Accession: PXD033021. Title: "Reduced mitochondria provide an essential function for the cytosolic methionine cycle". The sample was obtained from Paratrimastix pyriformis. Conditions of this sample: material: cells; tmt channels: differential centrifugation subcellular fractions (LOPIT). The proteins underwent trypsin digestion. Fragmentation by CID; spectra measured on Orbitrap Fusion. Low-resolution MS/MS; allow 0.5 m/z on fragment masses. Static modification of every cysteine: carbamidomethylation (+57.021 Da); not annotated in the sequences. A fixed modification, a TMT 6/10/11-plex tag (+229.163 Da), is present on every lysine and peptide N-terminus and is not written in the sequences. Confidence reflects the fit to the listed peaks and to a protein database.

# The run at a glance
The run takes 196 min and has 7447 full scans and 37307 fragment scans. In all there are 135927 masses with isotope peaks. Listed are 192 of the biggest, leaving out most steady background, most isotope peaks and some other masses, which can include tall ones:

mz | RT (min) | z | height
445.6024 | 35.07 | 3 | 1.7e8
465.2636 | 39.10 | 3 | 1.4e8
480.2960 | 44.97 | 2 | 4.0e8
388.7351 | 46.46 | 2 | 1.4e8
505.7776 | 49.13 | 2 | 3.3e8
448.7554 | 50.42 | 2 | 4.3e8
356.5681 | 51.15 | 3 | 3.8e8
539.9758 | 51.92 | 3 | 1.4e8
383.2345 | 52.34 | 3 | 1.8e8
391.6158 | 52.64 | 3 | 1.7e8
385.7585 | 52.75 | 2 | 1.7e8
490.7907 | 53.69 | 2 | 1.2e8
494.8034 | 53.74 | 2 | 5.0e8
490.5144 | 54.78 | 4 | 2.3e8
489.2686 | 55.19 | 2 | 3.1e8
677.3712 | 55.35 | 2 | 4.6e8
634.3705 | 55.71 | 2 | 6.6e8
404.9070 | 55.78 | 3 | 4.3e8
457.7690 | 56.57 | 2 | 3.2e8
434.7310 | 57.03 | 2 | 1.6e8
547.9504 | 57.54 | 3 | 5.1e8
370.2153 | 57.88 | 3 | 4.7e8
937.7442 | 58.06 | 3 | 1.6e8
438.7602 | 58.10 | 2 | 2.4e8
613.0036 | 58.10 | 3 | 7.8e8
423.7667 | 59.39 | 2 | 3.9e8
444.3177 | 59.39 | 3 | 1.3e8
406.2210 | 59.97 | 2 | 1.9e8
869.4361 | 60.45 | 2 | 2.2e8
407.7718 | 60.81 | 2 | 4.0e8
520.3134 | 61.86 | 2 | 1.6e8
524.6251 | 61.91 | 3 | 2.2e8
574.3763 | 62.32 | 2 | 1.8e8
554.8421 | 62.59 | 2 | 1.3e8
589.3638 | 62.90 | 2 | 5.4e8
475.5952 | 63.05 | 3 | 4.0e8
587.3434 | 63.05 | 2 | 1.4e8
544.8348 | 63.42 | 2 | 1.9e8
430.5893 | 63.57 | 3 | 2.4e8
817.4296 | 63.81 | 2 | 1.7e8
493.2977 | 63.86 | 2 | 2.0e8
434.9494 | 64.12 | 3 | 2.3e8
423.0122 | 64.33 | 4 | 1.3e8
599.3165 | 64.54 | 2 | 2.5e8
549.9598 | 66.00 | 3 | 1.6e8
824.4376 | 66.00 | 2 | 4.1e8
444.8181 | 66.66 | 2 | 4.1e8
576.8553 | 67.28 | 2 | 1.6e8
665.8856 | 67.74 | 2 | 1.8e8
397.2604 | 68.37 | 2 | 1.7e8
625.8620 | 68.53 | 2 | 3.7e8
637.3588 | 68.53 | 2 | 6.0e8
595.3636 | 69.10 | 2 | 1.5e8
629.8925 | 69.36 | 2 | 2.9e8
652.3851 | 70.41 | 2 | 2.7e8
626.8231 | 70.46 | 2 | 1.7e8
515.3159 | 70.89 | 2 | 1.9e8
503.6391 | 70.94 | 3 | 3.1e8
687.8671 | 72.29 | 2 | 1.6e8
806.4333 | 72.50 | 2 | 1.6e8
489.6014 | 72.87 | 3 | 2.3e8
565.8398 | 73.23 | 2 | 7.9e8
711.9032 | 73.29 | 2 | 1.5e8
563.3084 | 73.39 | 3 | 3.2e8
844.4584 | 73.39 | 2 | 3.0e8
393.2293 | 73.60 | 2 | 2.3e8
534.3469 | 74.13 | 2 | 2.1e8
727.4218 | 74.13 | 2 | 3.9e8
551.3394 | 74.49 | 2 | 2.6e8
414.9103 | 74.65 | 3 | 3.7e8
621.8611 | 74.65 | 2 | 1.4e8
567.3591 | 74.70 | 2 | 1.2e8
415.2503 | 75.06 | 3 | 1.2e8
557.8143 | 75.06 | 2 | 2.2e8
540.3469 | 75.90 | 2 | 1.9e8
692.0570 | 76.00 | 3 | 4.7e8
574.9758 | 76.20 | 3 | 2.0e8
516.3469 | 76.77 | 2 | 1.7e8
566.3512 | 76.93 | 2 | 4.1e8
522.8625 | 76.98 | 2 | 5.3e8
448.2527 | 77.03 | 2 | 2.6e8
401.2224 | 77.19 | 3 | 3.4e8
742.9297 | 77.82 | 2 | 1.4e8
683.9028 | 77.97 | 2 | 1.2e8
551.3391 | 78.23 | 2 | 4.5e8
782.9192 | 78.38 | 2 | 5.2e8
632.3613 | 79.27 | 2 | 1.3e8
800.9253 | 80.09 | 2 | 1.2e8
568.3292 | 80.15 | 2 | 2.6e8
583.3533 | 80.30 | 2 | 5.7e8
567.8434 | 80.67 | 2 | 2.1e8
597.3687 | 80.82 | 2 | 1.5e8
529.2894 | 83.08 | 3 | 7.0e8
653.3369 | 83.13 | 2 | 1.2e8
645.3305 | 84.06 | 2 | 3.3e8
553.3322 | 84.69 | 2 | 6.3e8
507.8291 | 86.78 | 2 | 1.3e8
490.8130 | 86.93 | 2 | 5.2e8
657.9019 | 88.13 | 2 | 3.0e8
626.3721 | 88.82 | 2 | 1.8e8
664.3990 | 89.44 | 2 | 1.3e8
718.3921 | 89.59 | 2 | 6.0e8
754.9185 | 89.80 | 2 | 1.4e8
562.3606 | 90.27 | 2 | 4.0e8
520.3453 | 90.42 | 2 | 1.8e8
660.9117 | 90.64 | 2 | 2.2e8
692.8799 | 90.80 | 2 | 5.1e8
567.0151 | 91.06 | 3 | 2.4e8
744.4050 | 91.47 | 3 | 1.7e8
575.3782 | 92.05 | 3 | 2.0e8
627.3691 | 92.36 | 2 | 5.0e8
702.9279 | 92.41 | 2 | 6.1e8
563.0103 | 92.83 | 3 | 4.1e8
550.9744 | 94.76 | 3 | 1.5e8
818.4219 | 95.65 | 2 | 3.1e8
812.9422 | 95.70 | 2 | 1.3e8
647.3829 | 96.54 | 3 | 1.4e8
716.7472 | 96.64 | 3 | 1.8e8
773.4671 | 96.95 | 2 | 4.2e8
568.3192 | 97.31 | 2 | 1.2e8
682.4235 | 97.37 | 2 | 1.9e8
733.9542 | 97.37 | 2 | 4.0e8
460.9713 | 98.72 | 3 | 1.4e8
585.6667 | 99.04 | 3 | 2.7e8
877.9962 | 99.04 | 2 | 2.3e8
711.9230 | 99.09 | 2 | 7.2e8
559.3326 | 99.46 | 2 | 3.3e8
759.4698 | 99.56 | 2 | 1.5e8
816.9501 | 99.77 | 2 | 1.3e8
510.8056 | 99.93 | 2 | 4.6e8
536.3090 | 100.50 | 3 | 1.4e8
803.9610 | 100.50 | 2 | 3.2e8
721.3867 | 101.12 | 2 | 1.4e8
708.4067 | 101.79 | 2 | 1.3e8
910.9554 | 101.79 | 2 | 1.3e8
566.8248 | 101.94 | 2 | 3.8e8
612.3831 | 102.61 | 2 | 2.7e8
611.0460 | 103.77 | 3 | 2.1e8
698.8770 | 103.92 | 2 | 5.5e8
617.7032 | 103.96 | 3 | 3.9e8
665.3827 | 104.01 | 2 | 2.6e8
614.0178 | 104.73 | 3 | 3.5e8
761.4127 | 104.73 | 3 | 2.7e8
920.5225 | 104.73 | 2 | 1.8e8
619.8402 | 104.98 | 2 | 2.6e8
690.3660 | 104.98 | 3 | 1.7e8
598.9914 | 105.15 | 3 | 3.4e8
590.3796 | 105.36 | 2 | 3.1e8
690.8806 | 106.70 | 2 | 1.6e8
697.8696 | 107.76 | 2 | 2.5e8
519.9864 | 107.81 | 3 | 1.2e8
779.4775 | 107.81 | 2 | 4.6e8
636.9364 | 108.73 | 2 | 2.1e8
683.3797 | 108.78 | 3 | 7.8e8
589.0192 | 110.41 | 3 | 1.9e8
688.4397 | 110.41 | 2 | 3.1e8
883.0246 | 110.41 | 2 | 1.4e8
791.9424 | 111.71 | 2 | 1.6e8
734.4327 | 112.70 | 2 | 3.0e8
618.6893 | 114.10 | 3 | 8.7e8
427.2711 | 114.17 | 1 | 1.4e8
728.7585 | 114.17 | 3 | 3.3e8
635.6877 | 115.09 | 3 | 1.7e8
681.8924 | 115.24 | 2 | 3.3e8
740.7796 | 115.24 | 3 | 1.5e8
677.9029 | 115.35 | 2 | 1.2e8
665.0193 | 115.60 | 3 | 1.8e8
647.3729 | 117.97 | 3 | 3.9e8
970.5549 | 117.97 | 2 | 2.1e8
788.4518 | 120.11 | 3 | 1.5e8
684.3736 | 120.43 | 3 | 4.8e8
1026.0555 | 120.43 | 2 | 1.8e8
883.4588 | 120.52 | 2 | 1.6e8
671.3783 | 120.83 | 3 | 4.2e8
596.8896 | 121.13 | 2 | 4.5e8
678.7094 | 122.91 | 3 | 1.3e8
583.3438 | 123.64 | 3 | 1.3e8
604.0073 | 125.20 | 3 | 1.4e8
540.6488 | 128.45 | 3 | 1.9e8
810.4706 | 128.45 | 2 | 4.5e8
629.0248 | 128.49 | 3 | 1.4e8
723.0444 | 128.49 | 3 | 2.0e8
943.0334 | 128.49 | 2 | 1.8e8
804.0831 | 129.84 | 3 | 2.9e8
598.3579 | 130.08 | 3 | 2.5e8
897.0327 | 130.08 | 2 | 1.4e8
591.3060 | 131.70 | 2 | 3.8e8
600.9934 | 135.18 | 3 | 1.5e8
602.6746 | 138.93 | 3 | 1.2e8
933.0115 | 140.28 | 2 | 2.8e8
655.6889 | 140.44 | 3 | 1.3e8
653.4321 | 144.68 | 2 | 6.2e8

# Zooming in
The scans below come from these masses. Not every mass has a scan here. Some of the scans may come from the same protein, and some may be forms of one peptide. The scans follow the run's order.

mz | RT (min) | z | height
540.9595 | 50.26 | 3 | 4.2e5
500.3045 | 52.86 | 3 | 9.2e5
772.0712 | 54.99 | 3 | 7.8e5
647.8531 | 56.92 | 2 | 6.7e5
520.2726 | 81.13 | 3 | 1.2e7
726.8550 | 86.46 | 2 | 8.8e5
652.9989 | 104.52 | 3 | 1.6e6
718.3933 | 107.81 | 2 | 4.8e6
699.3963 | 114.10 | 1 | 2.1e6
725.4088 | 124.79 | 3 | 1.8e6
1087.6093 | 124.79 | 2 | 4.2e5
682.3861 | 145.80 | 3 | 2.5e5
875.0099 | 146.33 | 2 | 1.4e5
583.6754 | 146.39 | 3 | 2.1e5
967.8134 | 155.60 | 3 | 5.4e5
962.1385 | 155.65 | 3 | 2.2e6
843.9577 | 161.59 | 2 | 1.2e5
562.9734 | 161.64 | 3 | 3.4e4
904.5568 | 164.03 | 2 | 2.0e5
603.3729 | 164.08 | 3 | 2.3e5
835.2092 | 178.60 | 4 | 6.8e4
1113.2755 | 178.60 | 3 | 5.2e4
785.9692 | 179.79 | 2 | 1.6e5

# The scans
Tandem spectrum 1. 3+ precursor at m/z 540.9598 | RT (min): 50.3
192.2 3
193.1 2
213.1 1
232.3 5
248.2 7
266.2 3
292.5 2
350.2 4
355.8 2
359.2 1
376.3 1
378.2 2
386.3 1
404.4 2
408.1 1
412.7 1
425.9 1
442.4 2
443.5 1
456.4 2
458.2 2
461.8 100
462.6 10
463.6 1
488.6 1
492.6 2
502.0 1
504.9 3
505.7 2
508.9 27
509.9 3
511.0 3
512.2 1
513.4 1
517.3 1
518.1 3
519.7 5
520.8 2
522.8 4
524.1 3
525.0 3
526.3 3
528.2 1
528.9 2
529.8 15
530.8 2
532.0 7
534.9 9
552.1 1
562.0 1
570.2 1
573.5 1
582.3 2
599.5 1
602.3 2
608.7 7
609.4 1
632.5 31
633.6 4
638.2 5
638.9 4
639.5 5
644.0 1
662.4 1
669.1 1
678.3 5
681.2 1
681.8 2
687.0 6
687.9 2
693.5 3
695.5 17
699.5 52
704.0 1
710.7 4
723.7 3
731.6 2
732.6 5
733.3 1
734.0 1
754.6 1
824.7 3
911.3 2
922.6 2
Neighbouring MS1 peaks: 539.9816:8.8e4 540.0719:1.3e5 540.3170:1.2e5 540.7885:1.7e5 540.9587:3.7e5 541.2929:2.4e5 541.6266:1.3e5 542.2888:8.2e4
Peak labels: {"y2 +GR": 232.3, "y7": 699.5, "y7^2": 350.2, "b5": 710.7, "b7^2 +PD": 461.8, "b12^2": 695.5, "b5-NH3": 693.5, "b9-H2O^2": 529.8}
Candidate sequences:
* RPAGVPDPGSPEGR (prob. 90%)
From: Virilizer N-terminal domain-containing protein (PAPYR_6802, A0ABQ8UEI6)

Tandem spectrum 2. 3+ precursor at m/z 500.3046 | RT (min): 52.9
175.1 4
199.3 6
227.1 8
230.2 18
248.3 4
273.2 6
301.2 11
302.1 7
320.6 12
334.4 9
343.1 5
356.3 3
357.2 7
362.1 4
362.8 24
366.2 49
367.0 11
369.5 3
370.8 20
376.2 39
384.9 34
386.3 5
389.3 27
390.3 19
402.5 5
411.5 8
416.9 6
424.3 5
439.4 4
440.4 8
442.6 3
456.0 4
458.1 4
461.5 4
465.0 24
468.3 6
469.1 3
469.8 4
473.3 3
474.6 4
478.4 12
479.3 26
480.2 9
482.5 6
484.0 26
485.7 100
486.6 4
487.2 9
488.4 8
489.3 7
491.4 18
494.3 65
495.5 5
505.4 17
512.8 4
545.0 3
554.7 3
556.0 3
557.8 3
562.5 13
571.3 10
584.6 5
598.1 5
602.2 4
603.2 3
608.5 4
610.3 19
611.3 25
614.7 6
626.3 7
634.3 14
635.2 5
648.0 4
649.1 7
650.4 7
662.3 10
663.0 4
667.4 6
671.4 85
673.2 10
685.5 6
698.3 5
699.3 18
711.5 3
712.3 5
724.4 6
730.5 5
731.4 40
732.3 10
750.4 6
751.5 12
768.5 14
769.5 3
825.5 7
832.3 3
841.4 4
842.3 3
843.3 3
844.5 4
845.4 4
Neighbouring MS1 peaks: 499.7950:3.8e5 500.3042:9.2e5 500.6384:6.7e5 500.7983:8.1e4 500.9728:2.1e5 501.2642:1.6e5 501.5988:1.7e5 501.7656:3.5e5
Peak labels: {"y1 +K": 376.2, "y2 +E": 505.4, "y3 +E": 634.3, "y4 +P": 731.4, "y4^2": 366.2, "b1 +R": 386.3, "b4 +APL": 667.4, "b4^2": 334.4, "b5 +T": 768.5, "b5^2": 384.9, "b8^2 +PEE": 562.5, "y2-H2O": 487.2, "prec-H2O^3": 494.3, "y3 isotope": 635.2, "y4 isotope": 732.3, "b5 isotope": 769.5}
Candidate sequences:
* RAPLTPEEK (prob. 95%)
From: Retrovirus-related Pol polyprotein from transposon opus (PAPYR_9445, A0ABQ8UDW0)

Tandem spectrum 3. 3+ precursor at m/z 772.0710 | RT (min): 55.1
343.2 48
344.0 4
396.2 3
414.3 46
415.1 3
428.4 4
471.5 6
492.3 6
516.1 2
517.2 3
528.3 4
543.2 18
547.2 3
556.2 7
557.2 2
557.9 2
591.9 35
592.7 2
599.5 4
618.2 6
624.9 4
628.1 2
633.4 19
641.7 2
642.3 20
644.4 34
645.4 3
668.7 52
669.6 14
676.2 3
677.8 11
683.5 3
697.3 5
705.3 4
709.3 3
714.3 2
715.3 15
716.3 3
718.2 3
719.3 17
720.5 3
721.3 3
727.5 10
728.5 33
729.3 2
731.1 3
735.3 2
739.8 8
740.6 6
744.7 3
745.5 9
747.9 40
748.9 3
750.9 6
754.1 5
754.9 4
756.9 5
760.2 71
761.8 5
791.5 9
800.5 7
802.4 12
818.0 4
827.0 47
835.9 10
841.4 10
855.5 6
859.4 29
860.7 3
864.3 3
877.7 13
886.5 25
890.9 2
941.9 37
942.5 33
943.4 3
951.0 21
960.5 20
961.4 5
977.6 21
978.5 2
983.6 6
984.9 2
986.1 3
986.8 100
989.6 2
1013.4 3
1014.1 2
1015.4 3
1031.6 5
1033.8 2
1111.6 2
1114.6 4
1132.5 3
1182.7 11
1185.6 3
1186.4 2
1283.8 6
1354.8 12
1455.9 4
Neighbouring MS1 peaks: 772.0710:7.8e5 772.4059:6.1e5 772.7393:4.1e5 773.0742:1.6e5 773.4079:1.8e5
Peak labels: {"y4": 414.3, "y5 +E": 543.2, "y6 +T": 644.4, "y7 +A": 715.3, "y8 +S": 802.4, "y9 +G": 859.4, "y10 +T": 960.5, "y11 +A": 1031.6, "y12 +T": 1132.5, "b3 +IQQ": 599.5, "b4 +Q": 727.5, "b5 +Q": 855.5, "b6 +Q": 983.6, "b7 +Q": 1111.6, "b8 +A": 1182.7, "b8^2": 591.9, "b9 +T": 1283.8, "b9^2": 642.3, "b10 +A": 1354.8, "b10^2": 677.8, "b11 +T": 1455.9, "b11^2": 728.5, "b12^2 +G": 756.9, "b13^2 +S": 800.5, "b14^2 +A": 835.9, "b15^2 +T": 886.5, "b16^2 +E": 951.0, "y7-H2O": 697.3, "y9-H2O": 841.4, "y13-H2O": 1185.6, "b10-H2O^2": 668.7, "b11-H2O^2": 719.3, "b12-H2O^2": 747.9, "b13-H2O^2": 791.5, "b14-H2O^2": 827.0, "b15-H2O^2": 877.7, "b16-H2O^2": 941.9, "y3 or b1": 343.2, "b17-H2O^2 or y19-H2O^2": 977.6, "y19^2 or b17^2": 986.8, "y4 isotope": 415.1, "y6 isotope": 645.4, "y7 isotope": 716.3, "y10 isotope": 961.4, "y13-H2O isotope": 1186.4}
Candidate sequences:
* IQQQQQQATATGSATEAPAR (prob. 99%)
From: CCR4-NOT transcription complex subunit 1 (PAPYR_2662, A0ABQ8UNT2)

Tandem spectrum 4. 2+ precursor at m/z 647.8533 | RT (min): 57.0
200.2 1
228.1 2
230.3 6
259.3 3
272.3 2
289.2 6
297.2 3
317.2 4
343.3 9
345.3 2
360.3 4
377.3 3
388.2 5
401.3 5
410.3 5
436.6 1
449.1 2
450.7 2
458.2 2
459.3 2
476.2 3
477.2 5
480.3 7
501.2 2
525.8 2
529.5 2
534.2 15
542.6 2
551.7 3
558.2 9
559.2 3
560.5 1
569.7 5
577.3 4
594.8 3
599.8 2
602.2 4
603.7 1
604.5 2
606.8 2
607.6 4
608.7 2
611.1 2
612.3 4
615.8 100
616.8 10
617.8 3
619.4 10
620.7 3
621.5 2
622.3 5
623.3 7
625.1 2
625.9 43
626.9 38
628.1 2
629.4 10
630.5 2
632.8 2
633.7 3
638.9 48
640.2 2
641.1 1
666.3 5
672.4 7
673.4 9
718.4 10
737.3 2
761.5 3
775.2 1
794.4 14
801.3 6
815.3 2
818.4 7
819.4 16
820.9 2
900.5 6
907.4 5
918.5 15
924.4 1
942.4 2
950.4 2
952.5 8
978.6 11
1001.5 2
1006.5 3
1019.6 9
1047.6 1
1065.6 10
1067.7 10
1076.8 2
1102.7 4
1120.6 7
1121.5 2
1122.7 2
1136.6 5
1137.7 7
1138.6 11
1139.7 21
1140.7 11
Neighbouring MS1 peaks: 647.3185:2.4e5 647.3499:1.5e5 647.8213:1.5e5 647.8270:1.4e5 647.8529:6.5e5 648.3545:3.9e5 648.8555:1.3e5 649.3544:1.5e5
Peak labels: {"y3 +TTR": 377.3, "y4 +V": 476.2, "y5 +T": 577.3, "y7 +IA": 761.5, "y8 +G": 818.4, "y9 +C": 978.6, "b1 +S": 317.2, "b2 +C": 477.2, "b3 +G": 534.2, "b5 +IA": 718.4, "b6 +T": 819.4, "b7 +V": 918.5, "b8 +T": 1019.6, "b9 +T": 1120.6, "y2-NH3": 259.3, "y3-NH3": 360.3, "b4-H2O": 629.4, "b7-H2O": 900.5, "b9-H2O": 1102.7, "a4": 619.4, "prec-H2O^2": 638.9, "b9 isotope": 1121.5}
Candidate sequences:
* SCGIATVTTR (prob. 99%)
From: CCR4-NOT transcription complex subunit 1 (PAPYR_2662, A0ABQ8UNT2)

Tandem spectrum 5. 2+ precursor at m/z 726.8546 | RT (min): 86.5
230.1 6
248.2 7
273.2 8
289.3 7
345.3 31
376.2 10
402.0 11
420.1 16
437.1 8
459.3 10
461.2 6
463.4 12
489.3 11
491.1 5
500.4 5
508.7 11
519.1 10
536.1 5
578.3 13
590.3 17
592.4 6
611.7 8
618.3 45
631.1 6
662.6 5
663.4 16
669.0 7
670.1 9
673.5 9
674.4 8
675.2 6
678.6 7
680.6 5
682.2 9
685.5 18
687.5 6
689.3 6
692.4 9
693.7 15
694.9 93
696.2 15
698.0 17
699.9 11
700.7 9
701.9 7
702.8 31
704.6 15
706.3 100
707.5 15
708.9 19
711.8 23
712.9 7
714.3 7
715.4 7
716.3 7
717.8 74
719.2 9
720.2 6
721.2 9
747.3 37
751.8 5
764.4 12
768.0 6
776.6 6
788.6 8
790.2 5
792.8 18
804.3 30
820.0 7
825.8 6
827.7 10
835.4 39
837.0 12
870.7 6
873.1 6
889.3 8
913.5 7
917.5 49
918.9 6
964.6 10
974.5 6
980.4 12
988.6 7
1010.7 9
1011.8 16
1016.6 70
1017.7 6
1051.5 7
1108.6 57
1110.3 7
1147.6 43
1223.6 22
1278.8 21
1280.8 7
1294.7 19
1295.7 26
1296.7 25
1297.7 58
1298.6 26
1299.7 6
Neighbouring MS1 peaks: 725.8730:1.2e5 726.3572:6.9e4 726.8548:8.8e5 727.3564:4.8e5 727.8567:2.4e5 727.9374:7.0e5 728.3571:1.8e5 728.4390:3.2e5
Peak labels: {"y3 +MMR": 437.1, "y4 +V": 536.1, "y6 +GL": 706.3, "y7 +E": 835.4, "y8 +E": 964.6, "y9 +S": 1051.5, "y10 +G": 1108.6, "b1 +D": 345.3, "b3 +GS": 489.3, "b4 +E": 618.3, "b5 +E": 747.3, "b6 +G": 804.3, "b7 +L": 917.5, "b8 +V": 1016.6, "b9 +M": 1147.6, "b10 +M": 1278.8, "y2-NH3": 289.3, "y3-NH3": 420.1, "a3": 461.2, "a4": 590.3, "a8": 988.6, "prec-H2O^2": 717.8, "y6 isotope": 707.5, "b8 isotope": 1017.7}
Candidate sequences:
* DGSEEGLVMMR (prob. 99%)
From: CCR4-NOT transcription complex subunit 1 (PAPYR_2662, A0ABQ8UNT2)

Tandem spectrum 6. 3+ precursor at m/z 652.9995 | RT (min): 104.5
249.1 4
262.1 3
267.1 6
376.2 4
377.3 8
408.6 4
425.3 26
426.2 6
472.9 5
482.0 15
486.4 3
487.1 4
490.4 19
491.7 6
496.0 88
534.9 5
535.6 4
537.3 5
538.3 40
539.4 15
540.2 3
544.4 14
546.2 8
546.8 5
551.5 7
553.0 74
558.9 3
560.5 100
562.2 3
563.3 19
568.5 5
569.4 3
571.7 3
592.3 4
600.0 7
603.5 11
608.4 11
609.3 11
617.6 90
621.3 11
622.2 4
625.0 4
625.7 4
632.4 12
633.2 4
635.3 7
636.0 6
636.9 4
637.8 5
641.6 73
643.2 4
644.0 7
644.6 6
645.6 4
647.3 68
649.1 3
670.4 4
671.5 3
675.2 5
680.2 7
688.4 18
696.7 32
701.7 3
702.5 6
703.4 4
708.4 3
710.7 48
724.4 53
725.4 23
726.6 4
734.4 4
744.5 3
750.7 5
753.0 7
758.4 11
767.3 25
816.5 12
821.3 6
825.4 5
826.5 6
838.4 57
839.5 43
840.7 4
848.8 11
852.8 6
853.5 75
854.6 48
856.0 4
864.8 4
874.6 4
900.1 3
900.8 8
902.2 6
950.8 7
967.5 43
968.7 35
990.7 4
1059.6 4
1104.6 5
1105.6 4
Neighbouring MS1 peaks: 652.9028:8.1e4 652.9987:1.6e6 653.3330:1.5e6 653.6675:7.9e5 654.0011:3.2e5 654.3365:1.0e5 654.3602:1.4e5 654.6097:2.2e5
Peak labels: {"y3 +YSR": 425.3, "y4 +I": 538.3, "y5 +W": 724.4, "y6 +N": 838.4, "y7 +E": 967.5, "y8 +H": 1104.6, "y8^2": 553.0, "y11^2 +YAE": 734.4, "b1 +F": 377.3, "b2 +L": 490.4, "b5 +YAE": 853.5, "b6^2 +H": 496.0, "b7^2 +E": 560.5, "b9^2 +NW": 710.7, "b10^2 +I": 767.3, "b11^2 +Y": 848.8, "b8-H2O^2 or y9-H2O^2": 608.4, "b8^2 or y9^2": 617.6, "prec-H2O^3": 647.3, "y3 isotope": 426.2, "y4 isotope": 539.4, "y5 isotope": 725.4, "b5 isotope": 854.6, "y8 isotope": 1105.6}
Candidate sequences:
* FLYAEHENWIYSR (prob. 99%)
From: FAR-17a/AIG1-like protein (PAPYR_8884, A0ABQ8UB86)

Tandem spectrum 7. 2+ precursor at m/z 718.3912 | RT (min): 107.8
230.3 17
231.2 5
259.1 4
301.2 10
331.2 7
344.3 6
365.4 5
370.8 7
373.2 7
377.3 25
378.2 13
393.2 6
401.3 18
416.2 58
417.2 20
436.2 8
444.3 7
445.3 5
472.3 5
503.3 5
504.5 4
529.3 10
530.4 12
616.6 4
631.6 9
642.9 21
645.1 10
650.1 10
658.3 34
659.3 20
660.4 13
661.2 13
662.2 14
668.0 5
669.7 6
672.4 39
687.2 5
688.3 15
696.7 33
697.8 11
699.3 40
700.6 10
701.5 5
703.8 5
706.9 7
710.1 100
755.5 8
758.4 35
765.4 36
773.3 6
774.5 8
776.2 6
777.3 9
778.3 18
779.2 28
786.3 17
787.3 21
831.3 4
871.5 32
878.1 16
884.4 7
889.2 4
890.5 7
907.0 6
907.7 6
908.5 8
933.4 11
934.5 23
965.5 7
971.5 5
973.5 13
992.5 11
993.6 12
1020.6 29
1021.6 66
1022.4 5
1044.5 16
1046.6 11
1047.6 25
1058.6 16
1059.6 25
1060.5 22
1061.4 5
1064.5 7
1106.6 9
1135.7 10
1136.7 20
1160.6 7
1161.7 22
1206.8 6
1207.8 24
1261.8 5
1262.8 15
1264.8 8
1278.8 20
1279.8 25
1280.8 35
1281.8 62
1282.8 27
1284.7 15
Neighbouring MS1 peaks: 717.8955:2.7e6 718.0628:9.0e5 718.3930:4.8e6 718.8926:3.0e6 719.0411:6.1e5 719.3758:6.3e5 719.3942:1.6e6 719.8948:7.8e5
Peak labels: {"y4": 503.3, "y5 +F": 650.1, "y6 +Q": 778.3, "y7 +E": 907.7, "y8 +L": 1020.6, "y9 +D": 1135.7, "b1 +A": 301.2, "b2 +D": 416.2, "b3 +L": 529.3, "b4 +E": 658.3, "b5 +Q": 786.3, "b6 +F": 933.4, "b7 +I": 1046.6, "b8 +N": 1160.6, "b9 +T": 1261.8, "y2-NH3": 259.1, "y3-NH3": 373.2, "y7-NH3": 890.5, "b2 isotope": 417.2}
Candidate sequences:
* ADLEQFINTR (prob. 99%)
From: CCR4-NOT transcription complex subunit 1 (PAPYR_2662, A0ABQ8UNT2)

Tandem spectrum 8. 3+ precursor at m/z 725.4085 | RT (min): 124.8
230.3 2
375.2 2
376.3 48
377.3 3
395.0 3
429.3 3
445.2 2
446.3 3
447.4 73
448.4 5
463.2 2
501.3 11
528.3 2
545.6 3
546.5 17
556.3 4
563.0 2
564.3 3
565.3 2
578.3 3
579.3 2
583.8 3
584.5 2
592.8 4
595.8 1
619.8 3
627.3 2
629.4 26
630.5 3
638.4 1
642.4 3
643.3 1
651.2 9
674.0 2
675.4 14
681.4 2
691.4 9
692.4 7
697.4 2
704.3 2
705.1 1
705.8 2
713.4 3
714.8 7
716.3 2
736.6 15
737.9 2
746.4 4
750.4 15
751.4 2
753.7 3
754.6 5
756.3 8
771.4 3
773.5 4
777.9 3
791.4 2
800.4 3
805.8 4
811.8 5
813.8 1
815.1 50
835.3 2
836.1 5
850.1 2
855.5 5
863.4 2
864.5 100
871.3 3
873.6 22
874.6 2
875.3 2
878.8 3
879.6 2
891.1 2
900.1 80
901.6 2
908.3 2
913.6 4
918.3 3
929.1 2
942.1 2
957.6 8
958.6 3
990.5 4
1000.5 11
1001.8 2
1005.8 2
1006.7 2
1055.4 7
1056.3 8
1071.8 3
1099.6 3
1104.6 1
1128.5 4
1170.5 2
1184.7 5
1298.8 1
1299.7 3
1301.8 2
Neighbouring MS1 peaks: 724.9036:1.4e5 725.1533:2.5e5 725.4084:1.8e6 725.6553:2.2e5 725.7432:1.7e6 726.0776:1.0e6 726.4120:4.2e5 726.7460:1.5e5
Peak labels: {"y1 +K": 376.3, "y2 +A": 447.4, "y3 +V": 546.5, "y4 +E": 675.4, "y5 +A": 746.4, "y7 +DE": 990.5, "y10 +PTL": 1301.8, "y10^2": 651.2, "y12^2 +PF": 773.5, "b3 +SAL": 501.3, "b4 +Q": 629.4, "b6 +PF": 873.6, "b8 +PT": 1071.8, "b9 +L": 1184.7, "b10 +D": 1299.7, "b12^2 +EA": 750.4, "b13^2 +E": 815.1, "b14^2 +V": 864.5, "b15^2 +A": 900.1, "y1 isotope": 377.3, "y2 isotope": 448.4, "b4 isotope": 630.5, "b6 isotope": 874.6}
Candidate sequences:
* SALQPFPTLDEAEVAK (prob. 99%)
From: CCR4-NOT transcription complex subunit 1 (PAPYR_2662, A0ABQ8UNT2)

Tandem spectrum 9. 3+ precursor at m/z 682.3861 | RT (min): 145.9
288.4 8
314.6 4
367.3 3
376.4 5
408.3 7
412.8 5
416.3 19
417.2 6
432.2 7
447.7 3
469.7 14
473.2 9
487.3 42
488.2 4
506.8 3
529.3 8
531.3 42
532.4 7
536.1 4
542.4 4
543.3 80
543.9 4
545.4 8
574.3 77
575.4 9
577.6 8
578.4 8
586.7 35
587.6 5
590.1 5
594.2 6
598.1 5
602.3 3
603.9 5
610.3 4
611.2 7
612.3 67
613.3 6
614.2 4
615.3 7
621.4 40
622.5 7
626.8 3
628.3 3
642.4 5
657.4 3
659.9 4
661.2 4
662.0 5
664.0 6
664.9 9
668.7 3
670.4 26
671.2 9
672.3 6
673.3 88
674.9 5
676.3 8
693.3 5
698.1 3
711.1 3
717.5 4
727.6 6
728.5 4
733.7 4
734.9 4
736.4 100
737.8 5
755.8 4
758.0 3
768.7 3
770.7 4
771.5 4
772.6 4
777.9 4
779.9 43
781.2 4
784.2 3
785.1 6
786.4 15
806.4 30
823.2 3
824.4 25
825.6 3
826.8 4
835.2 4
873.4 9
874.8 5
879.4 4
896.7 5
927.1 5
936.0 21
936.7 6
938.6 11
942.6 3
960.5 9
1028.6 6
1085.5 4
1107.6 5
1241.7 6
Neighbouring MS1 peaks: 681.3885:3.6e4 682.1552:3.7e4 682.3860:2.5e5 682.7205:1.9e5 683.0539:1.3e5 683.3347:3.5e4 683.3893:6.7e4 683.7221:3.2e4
Peak labels: {"y3 +QLR": 416.3, "y4 +A": 487.3, "y5 +S": 574.3, "y6 +V": 673.3, "y7 +L": 786.4, "y9 +SS": 960.5, "y10 +F": 1107.6, "b2 +AM": 432.2, "b3 +V": 531.3, "b4 +P": 628.3, "b6 +PV": 824.4, "b7 +N": 938.6, "b7^2": 469.7, "b8 +F": 1085.5, "b8^2": 543.3, "b9^2 +S": 586.7, "b12^2 +SLV": 736.4, "b13^2 +S": 779.9, "b16^2 +AQL": 936.0, "b4-H2O": 610.3, "b10-H2O^2": 621.4, "b6-H2O or b14-H2O^2": 806.4, "y8 or y16^2": 873.4, "y3 isotope": 417.2, "y4 isotope": 488.2, "b3 isotope": 532.4, "y5 isotope": 575.4}
Candidate sequences:
* AMVPPVNFSSLVSAQLR (prob. 99%)
From: CCR4-NOT transcription complex subunit 1 (PAPYR_2662, A0ABQ8UNT2)

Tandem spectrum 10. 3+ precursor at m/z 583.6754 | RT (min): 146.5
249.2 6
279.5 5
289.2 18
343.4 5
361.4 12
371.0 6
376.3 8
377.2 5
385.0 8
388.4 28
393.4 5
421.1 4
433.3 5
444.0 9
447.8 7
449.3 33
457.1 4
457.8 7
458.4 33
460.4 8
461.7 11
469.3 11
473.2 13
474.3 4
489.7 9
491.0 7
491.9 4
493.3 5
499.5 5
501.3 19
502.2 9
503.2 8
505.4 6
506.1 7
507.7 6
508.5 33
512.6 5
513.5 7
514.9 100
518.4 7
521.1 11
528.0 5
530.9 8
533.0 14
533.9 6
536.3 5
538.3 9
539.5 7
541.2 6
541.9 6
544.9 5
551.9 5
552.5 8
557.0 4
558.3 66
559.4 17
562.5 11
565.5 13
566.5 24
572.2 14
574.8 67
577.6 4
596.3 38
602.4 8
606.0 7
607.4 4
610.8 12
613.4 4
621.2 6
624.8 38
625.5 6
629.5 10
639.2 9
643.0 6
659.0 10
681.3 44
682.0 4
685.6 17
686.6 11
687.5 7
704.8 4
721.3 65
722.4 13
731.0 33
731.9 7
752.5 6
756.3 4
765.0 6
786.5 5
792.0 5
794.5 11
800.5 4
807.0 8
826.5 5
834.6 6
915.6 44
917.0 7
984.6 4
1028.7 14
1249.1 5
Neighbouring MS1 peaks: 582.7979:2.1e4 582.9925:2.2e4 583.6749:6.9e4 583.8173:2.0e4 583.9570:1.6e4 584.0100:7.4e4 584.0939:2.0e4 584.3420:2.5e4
Peak labels: {"y2 +NR": 289.2, "y3 +V": 388.4, "y4 +I": 501.3, "y5 +G": 558.3, "y6 +Y": 721.3, "y6^2": 361.4, "y7 +I": 834.6, "y9^2 +TE": 533.0, "b3 +QTI": 572.2, "b4 +L": 685.6, "b5 +T": 786.5, "b6 +E": 915.6, "b6^2": 458.4, "b7 +I": 1028.7, "b7^2": 514.9, "b8^2 +Y": 596.3, "b9^2 +G": 624.8, "b10^2 +I": 681.3, "b11^2 +V": 731.0, "b6-H2O^2": 449.3, "y5 isotope": 559.4, "y6 isotope": 722.4}
Candidate sequences:
* QTILTEIYGIVNR (prob. 99%)
From: Ras-related protein Rab-11B (PAPYR_5831, A0ABQ8UGR0)

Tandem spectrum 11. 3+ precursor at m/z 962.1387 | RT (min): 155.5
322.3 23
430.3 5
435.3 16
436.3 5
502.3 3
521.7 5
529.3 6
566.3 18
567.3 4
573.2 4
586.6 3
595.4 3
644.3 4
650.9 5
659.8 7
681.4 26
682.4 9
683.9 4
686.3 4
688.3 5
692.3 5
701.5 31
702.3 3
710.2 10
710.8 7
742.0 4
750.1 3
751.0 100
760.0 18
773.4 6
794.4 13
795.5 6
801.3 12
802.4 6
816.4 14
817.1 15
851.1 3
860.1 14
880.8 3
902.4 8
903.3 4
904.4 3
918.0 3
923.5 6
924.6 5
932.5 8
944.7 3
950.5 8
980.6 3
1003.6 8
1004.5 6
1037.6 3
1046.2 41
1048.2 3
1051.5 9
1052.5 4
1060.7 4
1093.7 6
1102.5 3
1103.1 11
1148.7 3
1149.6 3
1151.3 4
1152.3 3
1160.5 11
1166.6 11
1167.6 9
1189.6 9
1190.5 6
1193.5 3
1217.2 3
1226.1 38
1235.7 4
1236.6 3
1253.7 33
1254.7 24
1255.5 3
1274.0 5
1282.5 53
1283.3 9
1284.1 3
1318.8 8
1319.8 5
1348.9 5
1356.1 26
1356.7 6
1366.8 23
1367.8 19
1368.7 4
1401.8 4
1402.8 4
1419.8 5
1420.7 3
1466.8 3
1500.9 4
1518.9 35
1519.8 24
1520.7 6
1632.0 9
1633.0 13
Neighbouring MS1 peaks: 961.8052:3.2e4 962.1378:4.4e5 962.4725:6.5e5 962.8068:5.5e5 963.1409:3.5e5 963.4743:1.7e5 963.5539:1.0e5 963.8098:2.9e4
Peak labels: {"y2 +FR": 322.3, "y3 +L": 435.3, "y4 +M": 566.3, "y5 +D": 681.4, "y6 +L": 794.4, "y7 +E": 923.5, "y8 +Q": 1051.5, "y9 +D": 1166.6, "y10 +S": 1253.7, "y11 +L": 1366.8, "y11^2": 683.9, "b2 +TV": 430.3, "b3 +V": 529.3, "b4 +D": 644.3, "b5 +E": 773.4, "b6 +E": 902.4, "b7 +T": 1003.6, "b8 +G": 1060.7, "b9 +E": 1189.6, "b10 +E": 1318.8, "b11 +T": 1419.8, "b11^2": 710.2, "b12 +V": 1518.9, "b12^2": 760.0, "b13 +L": 1632.0, "b13^2": 816.4, "b14^2 +S": 860.1, "b17^2 +DQE": 1046.2, "b19^2 +LD": 1160.5, "b21^2 +ML": 1282.5, "b22^2 +F": 1356.1, "y9-H2O": 1148.7, "y9-NH3": 1149.6, "b11-H2O^2": 701.5, "b12-H2O^2": 751.0, "y3 isotope": 436.3, "y4 isotope": 567.3, "y5 isotope": 682.4, "y6 isotope": 795.5, "b6 isotope": 903.3, "b7 isotope": 1004.5, "y8 isotope": 1052.5, "y9 isotope": 1167.6, "b9 isotope": 1190.5, "y10 isotope": 1254.7, "b10 isotope": 1319.8, "y11 isotope": 1367.8, "b11 isotope": 1420.7, "b12 isotope": 1519.8}
Candidate sequences:
* TVVDEETGEETVLSDQELDMLFR (prob. 99%)
From: Ribosome biogenesis protein BOP1 (PAPYR_6258, A0ABQ8UIA5)

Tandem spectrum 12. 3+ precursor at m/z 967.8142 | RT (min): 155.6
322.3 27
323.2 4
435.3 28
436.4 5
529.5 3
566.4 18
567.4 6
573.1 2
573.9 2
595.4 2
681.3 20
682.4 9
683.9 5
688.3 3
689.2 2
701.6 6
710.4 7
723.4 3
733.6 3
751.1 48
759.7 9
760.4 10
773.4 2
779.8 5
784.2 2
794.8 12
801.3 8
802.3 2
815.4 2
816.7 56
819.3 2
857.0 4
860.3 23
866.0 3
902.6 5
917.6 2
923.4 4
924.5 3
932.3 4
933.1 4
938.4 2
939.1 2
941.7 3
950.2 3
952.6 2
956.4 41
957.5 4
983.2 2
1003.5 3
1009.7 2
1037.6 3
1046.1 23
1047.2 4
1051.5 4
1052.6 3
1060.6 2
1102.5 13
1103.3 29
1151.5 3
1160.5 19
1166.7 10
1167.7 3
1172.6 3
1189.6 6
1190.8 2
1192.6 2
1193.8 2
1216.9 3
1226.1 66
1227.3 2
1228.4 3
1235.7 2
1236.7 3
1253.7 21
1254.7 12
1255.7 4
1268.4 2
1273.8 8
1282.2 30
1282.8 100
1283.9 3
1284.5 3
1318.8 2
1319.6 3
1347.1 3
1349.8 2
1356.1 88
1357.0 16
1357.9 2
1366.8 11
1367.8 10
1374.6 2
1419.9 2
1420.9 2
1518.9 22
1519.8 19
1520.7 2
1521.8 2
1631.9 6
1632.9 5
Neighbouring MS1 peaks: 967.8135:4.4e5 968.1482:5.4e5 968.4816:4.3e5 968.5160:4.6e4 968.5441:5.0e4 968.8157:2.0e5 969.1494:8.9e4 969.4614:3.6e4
Peak labels: {"y2 +FR": 322.3, "y3 +L": 435.3, "b3 +TVV": 529.5, "b5 +DE": 773.4, "b6 +E": 902.6, "b7 +T": 1003.5, "b8 +G": 1060.6, "b9 +E": 1189.6, "b11 +ET": 1419.9, "b11^2": 710.4, "b12 +V": 1518.9, "b12^2": 759.7, "b13 +L": 1631.9, "b13^2": 816.7, "b14^2 +S": 860.3, "b17^2 +DQE": 1046.1, "b18^2 +L": 1102.5, "b19^2 +D": 1160.5, "b12-H2O^2": 751.1, "y3 isotope": 436.4, "b9 isotope": 1190.8, "b11 isotope": 1420.9, "b12 isotope": 1519.8, "b13 isotope": 1632.9}
Candidate sequences:
* TVVDEETGEETVLSDQELDM[Oxidation]LFR isolated at M+1 (prob. 55%)
* TVVDEETGEETVLSDQ[Deamidated]ELDM[Oxidation]LFR (prob. 30%)
The extra dalton could be deamidation or an isotope peak.
From: Ribosome biogenesis protein BOP1 (PAPYR_6258, A0ABQ8UIA5)

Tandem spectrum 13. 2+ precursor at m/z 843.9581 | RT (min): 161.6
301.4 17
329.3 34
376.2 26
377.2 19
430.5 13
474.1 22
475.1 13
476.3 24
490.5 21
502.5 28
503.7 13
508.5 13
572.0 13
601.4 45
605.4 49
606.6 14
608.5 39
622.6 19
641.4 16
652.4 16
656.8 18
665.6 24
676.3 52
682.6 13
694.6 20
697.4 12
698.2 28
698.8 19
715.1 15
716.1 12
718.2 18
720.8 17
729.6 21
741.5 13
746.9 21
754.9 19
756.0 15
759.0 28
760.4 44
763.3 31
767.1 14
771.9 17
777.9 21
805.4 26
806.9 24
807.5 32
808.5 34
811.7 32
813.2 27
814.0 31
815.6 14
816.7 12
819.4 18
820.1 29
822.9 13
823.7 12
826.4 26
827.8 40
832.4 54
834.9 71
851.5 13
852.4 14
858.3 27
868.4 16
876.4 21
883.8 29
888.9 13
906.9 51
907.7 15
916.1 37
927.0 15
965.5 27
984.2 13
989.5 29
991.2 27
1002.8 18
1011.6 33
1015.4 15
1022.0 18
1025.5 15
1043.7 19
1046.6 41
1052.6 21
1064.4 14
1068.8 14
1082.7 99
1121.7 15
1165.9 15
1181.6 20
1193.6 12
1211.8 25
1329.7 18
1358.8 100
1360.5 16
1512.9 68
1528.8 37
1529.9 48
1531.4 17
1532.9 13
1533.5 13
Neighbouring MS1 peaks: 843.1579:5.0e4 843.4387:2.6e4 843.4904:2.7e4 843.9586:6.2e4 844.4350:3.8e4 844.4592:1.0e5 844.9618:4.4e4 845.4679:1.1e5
Peak labels: {"y5": 641.4, "y7 +LG": 811.7, "y9 +SL": 1011.6, "y10 +A": 1082.7, "y11 +E": 1211.8, "y12 +F": 1358.8, "b1 +V": 329.3, "b3 +FE": 605.4, "b4 +A": 676.3, "b5 +S": 763.3, "b6 +L": 876.4, "b7 +L": 989.5, "b8 +G": 1046.6, "b12": 1512.9, "a1": 301.4, "b2 or y4-H2O": 476.3, "b9 or y11-H2O": 1193.6, "prec-H2O^2": 834.9}
Candidate sequences:
* VFEASLLGFFGDR (prob. 99%)
From: Retrovirus-related Pol polyprotein from transposon opus (PAPYR_9445, A0ABQ8UDW0)

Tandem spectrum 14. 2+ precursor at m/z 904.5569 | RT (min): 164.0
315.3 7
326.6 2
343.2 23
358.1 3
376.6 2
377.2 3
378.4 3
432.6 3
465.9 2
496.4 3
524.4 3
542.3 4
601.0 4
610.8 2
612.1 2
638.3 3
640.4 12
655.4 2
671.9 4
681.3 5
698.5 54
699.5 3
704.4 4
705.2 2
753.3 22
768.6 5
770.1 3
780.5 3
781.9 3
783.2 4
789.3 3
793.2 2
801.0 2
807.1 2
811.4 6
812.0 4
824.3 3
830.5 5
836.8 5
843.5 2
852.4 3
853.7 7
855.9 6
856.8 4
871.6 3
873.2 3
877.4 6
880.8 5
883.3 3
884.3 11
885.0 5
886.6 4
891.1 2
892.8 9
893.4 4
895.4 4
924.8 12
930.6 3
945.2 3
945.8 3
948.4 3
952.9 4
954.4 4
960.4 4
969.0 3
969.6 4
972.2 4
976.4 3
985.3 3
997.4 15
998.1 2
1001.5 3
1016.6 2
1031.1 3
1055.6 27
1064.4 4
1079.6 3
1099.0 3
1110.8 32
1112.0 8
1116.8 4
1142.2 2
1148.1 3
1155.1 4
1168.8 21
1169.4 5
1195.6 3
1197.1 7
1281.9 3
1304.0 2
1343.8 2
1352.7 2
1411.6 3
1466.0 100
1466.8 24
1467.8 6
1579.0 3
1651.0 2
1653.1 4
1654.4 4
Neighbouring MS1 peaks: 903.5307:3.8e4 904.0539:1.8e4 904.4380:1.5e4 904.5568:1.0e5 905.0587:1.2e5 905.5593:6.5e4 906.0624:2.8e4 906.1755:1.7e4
Peak labels: {"y6": 698.5, "y8 +LI": 924.8, "y9 +M": 1055.6, "y10 +L": 1168.8, "y11 +L": 1281.9, "y13 +PS": 1466.0, "b1 +L": 343.2, "b4 +PSL": 640.4, "b5 +L": 753.3, "b6 +M": 884.3, "b7 +L": 997.4, "b8 +I": 1110.8, "a1": 315.3, "y6 isotope": 699.5, "b8 isotope": 1112.0, "y13 isotope": 1466.8}
Candidate sequences:
* LPSLLMLIPQQVAR (prob. 95%)
From: CCR4-NOT transcription complex subunit 1 (PAPYR_2662, A0ABQ8UNT2)

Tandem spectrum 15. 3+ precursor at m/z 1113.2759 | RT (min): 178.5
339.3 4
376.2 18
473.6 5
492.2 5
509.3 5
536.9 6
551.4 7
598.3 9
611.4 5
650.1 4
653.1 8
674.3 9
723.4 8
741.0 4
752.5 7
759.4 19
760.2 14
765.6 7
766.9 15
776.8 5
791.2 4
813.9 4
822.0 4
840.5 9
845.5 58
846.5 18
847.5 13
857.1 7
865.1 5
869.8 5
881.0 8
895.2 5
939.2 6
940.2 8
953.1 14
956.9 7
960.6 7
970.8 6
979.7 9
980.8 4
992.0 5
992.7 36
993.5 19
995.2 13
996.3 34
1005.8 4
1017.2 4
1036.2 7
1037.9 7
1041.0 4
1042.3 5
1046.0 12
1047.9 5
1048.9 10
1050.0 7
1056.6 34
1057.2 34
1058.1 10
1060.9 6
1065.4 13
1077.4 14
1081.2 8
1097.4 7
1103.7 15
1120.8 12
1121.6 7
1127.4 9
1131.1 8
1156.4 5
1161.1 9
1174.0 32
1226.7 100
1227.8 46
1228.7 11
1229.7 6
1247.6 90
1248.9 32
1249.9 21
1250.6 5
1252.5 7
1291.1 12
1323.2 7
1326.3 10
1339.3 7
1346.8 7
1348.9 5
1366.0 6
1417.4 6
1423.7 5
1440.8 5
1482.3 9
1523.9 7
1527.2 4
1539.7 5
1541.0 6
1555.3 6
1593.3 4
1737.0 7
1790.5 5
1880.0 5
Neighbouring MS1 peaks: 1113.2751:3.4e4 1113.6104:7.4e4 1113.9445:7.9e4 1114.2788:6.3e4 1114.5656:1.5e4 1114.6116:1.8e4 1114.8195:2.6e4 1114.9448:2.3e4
Peak labels: {"y1 +K": 376.2, "y5": 845.5, "y6 +F": 992.7, "y7 +Q": 1120.8, "y8 +Q": 1248.9, "y9^2 +V": 674.3, "y11^2 +AL": 766.9, "b5": 759.4, "b9": 1127.4, "b10 +V": 1226.7, "b13 +PTD": 1539.7, "b18^2": 996.3, "b19^2 +V": 1046.0, "b21^2 +QQ": 1174.0, "b22^2 +F": 1247.6, "y7-NH3": 1103.7, "b8 or y17^2": 1056.6, "y5 isotope": 846.5, "y6 isotope": 993.5, "b10 isotope": 1227.8, "y8 isotope": 1249.9}
Candidate sequences:
* EASLEPAEAVPTDPVAALVQQFPQLMK (prob. 90%)
From: Uncharacterized protein (PAPYR_4520, A0ABQ8ULY8)

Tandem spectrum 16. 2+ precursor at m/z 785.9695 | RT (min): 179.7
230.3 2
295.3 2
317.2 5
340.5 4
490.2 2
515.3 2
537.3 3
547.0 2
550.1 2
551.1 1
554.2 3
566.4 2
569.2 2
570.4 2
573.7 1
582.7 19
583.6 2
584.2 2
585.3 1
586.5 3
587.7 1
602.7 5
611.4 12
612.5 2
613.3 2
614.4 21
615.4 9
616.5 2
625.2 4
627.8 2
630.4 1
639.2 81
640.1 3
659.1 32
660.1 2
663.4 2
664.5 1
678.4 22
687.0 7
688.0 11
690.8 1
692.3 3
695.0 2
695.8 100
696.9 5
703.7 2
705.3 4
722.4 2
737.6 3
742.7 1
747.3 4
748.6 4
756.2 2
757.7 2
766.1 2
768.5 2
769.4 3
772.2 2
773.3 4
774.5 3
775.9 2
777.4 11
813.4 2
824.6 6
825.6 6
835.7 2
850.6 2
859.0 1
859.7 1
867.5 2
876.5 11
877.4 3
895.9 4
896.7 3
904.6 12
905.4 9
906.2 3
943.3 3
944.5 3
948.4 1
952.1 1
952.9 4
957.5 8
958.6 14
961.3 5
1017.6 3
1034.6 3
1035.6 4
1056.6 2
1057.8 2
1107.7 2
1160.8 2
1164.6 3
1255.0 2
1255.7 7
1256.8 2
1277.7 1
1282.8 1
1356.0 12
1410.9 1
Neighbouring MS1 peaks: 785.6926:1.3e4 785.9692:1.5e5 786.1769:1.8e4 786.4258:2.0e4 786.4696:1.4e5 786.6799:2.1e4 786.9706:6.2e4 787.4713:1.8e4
Peak labels: {"y4": 537.3, "y8": 957.5, "y9 +V": 1056.6, "b1 +S": 317.2, "b4 +PTV": 614.4, "b6 +PL": 824.6, "b8 +PI": 1034.6, "a4": 586.5, "b4 isotope": 615.4}
Candidate sequences:
* SPTVPLPIEILY (prob. 65%)
From: CCR4-NOT transcription complex subunit 1 (PAPYR_2662, A0ABQ8UNT2), if the peptide is right

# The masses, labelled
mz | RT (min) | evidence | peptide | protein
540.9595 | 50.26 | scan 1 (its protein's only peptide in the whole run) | RPAGVPDPGSPEGR | Virilizer N-terminal domain-containing protein (A0ABQ8UEI6) (rests on one peptide)
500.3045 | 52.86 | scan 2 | RAPLTPEEK | Retrovirus-related Pol polyprotein from transposon opus (A0ABQ8UDW0)
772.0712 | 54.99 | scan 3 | IQQQQQQATATGSATEAPAR | CCR4-NOT transcription complex subunit 1 (A0ABQ8UNT2)
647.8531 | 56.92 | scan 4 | SCGIATVTTR | CCR4-NOT transcription complex subunit 1 (A0ABQ8UNT2)
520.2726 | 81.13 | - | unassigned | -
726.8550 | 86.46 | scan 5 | DGSEEGLVMMR | CCR4-NOT transcription complex subunit 1 (A0ABQ8UNT2)
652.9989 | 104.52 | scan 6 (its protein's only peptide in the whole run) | FLYAEHENWIYSR | FAR-17a/AIG1-like protein (A0ABQ8UB86) (rests on one peptide)
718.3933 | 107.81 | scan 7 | ADLEQFINTR | CCR4-NOT transcription complex subunit 1 (A0ABQ8UNT2)
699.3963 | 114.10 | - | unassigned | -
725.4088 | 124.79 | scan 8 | SALQPFPTLDEAEVAK | CCR4-NOT transcription complex subunit 1 (A0ABQ8UNT2)
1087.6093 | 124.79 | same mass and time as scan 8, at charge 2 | SALQPFPTLDEAEVAK | CCR4-NOT transcription complex subunit 1 (A0ABQ8UNT2)
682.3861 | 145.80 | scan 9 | AMVPPVNFSSLVSAQLR | CCR4-NOT transcription complex subunit 1 (A0ABQ8UNT2)
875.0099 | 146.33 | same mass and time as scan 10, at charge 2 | QTILTEIYGIVNR | Ras-related protein Rab-11B (A0ABQ8UGR0)
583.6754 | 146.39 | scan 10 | QTILTEIYGIVNR | Ras-related protein Rab-11B (A0ABQ8UGR0)
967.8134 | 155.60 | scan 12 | TVVDEETGEETVLSDQELDM[Oxidation]LFR isolated at M+1 (uncertain) | Ribosome biogenesis protein BOP1 (A0ABQ8UIA5)
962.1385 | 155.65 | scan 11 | TVVDEETGEETVLSDQELDMLFR | Ribosome biogenesis protein BOP1 (A0ABQ8UIA5)
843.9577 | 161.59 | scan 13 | VFEASLLGFFGDR | Retrovirus-related Pol polyprotein from transposon opus (A0ABQ8UDW0)
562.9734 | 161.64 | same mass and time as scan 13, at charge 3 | VFEASLLGFFGDR | Retrovirus-related Pol polyprotein from transposon opus (A0ABQ8UDW0)
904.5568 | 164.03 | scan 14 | LPSLLMLIPQQVAR | CCR4-NOT transcription complex subunit 1 (A0ABQ8UNT2)
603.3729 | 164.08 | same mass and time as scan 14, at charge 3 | LPSLLMLIPQQVAR | CCR4-NOT transcription complex subunit 1 (A0ABQ8UNT2)
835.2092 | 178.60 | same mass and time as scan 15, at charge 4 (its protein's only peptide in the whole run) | EASLEPAEAVPTDPVAALVQQFPQLMK | Uncharacterized protein (A0ABQ8ULY8) (rests on one peptide)
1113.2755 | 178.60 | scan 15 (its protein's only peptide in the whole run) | EASLEPAEAVPTDPVAALVQQFPQLMK | Uncharacterized protein (A0ABQ8ULY8) (rests on one peptide)
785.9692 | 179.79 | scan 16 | SPTVPLPIEILY (uncertain) | CCR4-NOT transcription complex subunit 1 (A0ABQ8UNT2), if the peptide is right

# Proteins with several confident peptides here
- Scans 2 and 13: 2 peptides of Retrovirus-related Pol polyprotein from transposon opus (PAPYR_9445, A0ABQ8UDW0). These scans cover residues 195-207 and 464-472 of its 1777 residues.
- Scans 3, 4, 5, 7, 8, 9 and 14: 7 peptides of CCR4-NOT transcription complex subunit 1 (PAPYR_2662, A0ABQ8UNT2). These scans cover residues 6-22, 333-348, 541-551, 786-805, 1516-1525, 1793-1806 and 2418-2427 of its 2720 residues. Scan 16 may belong here too.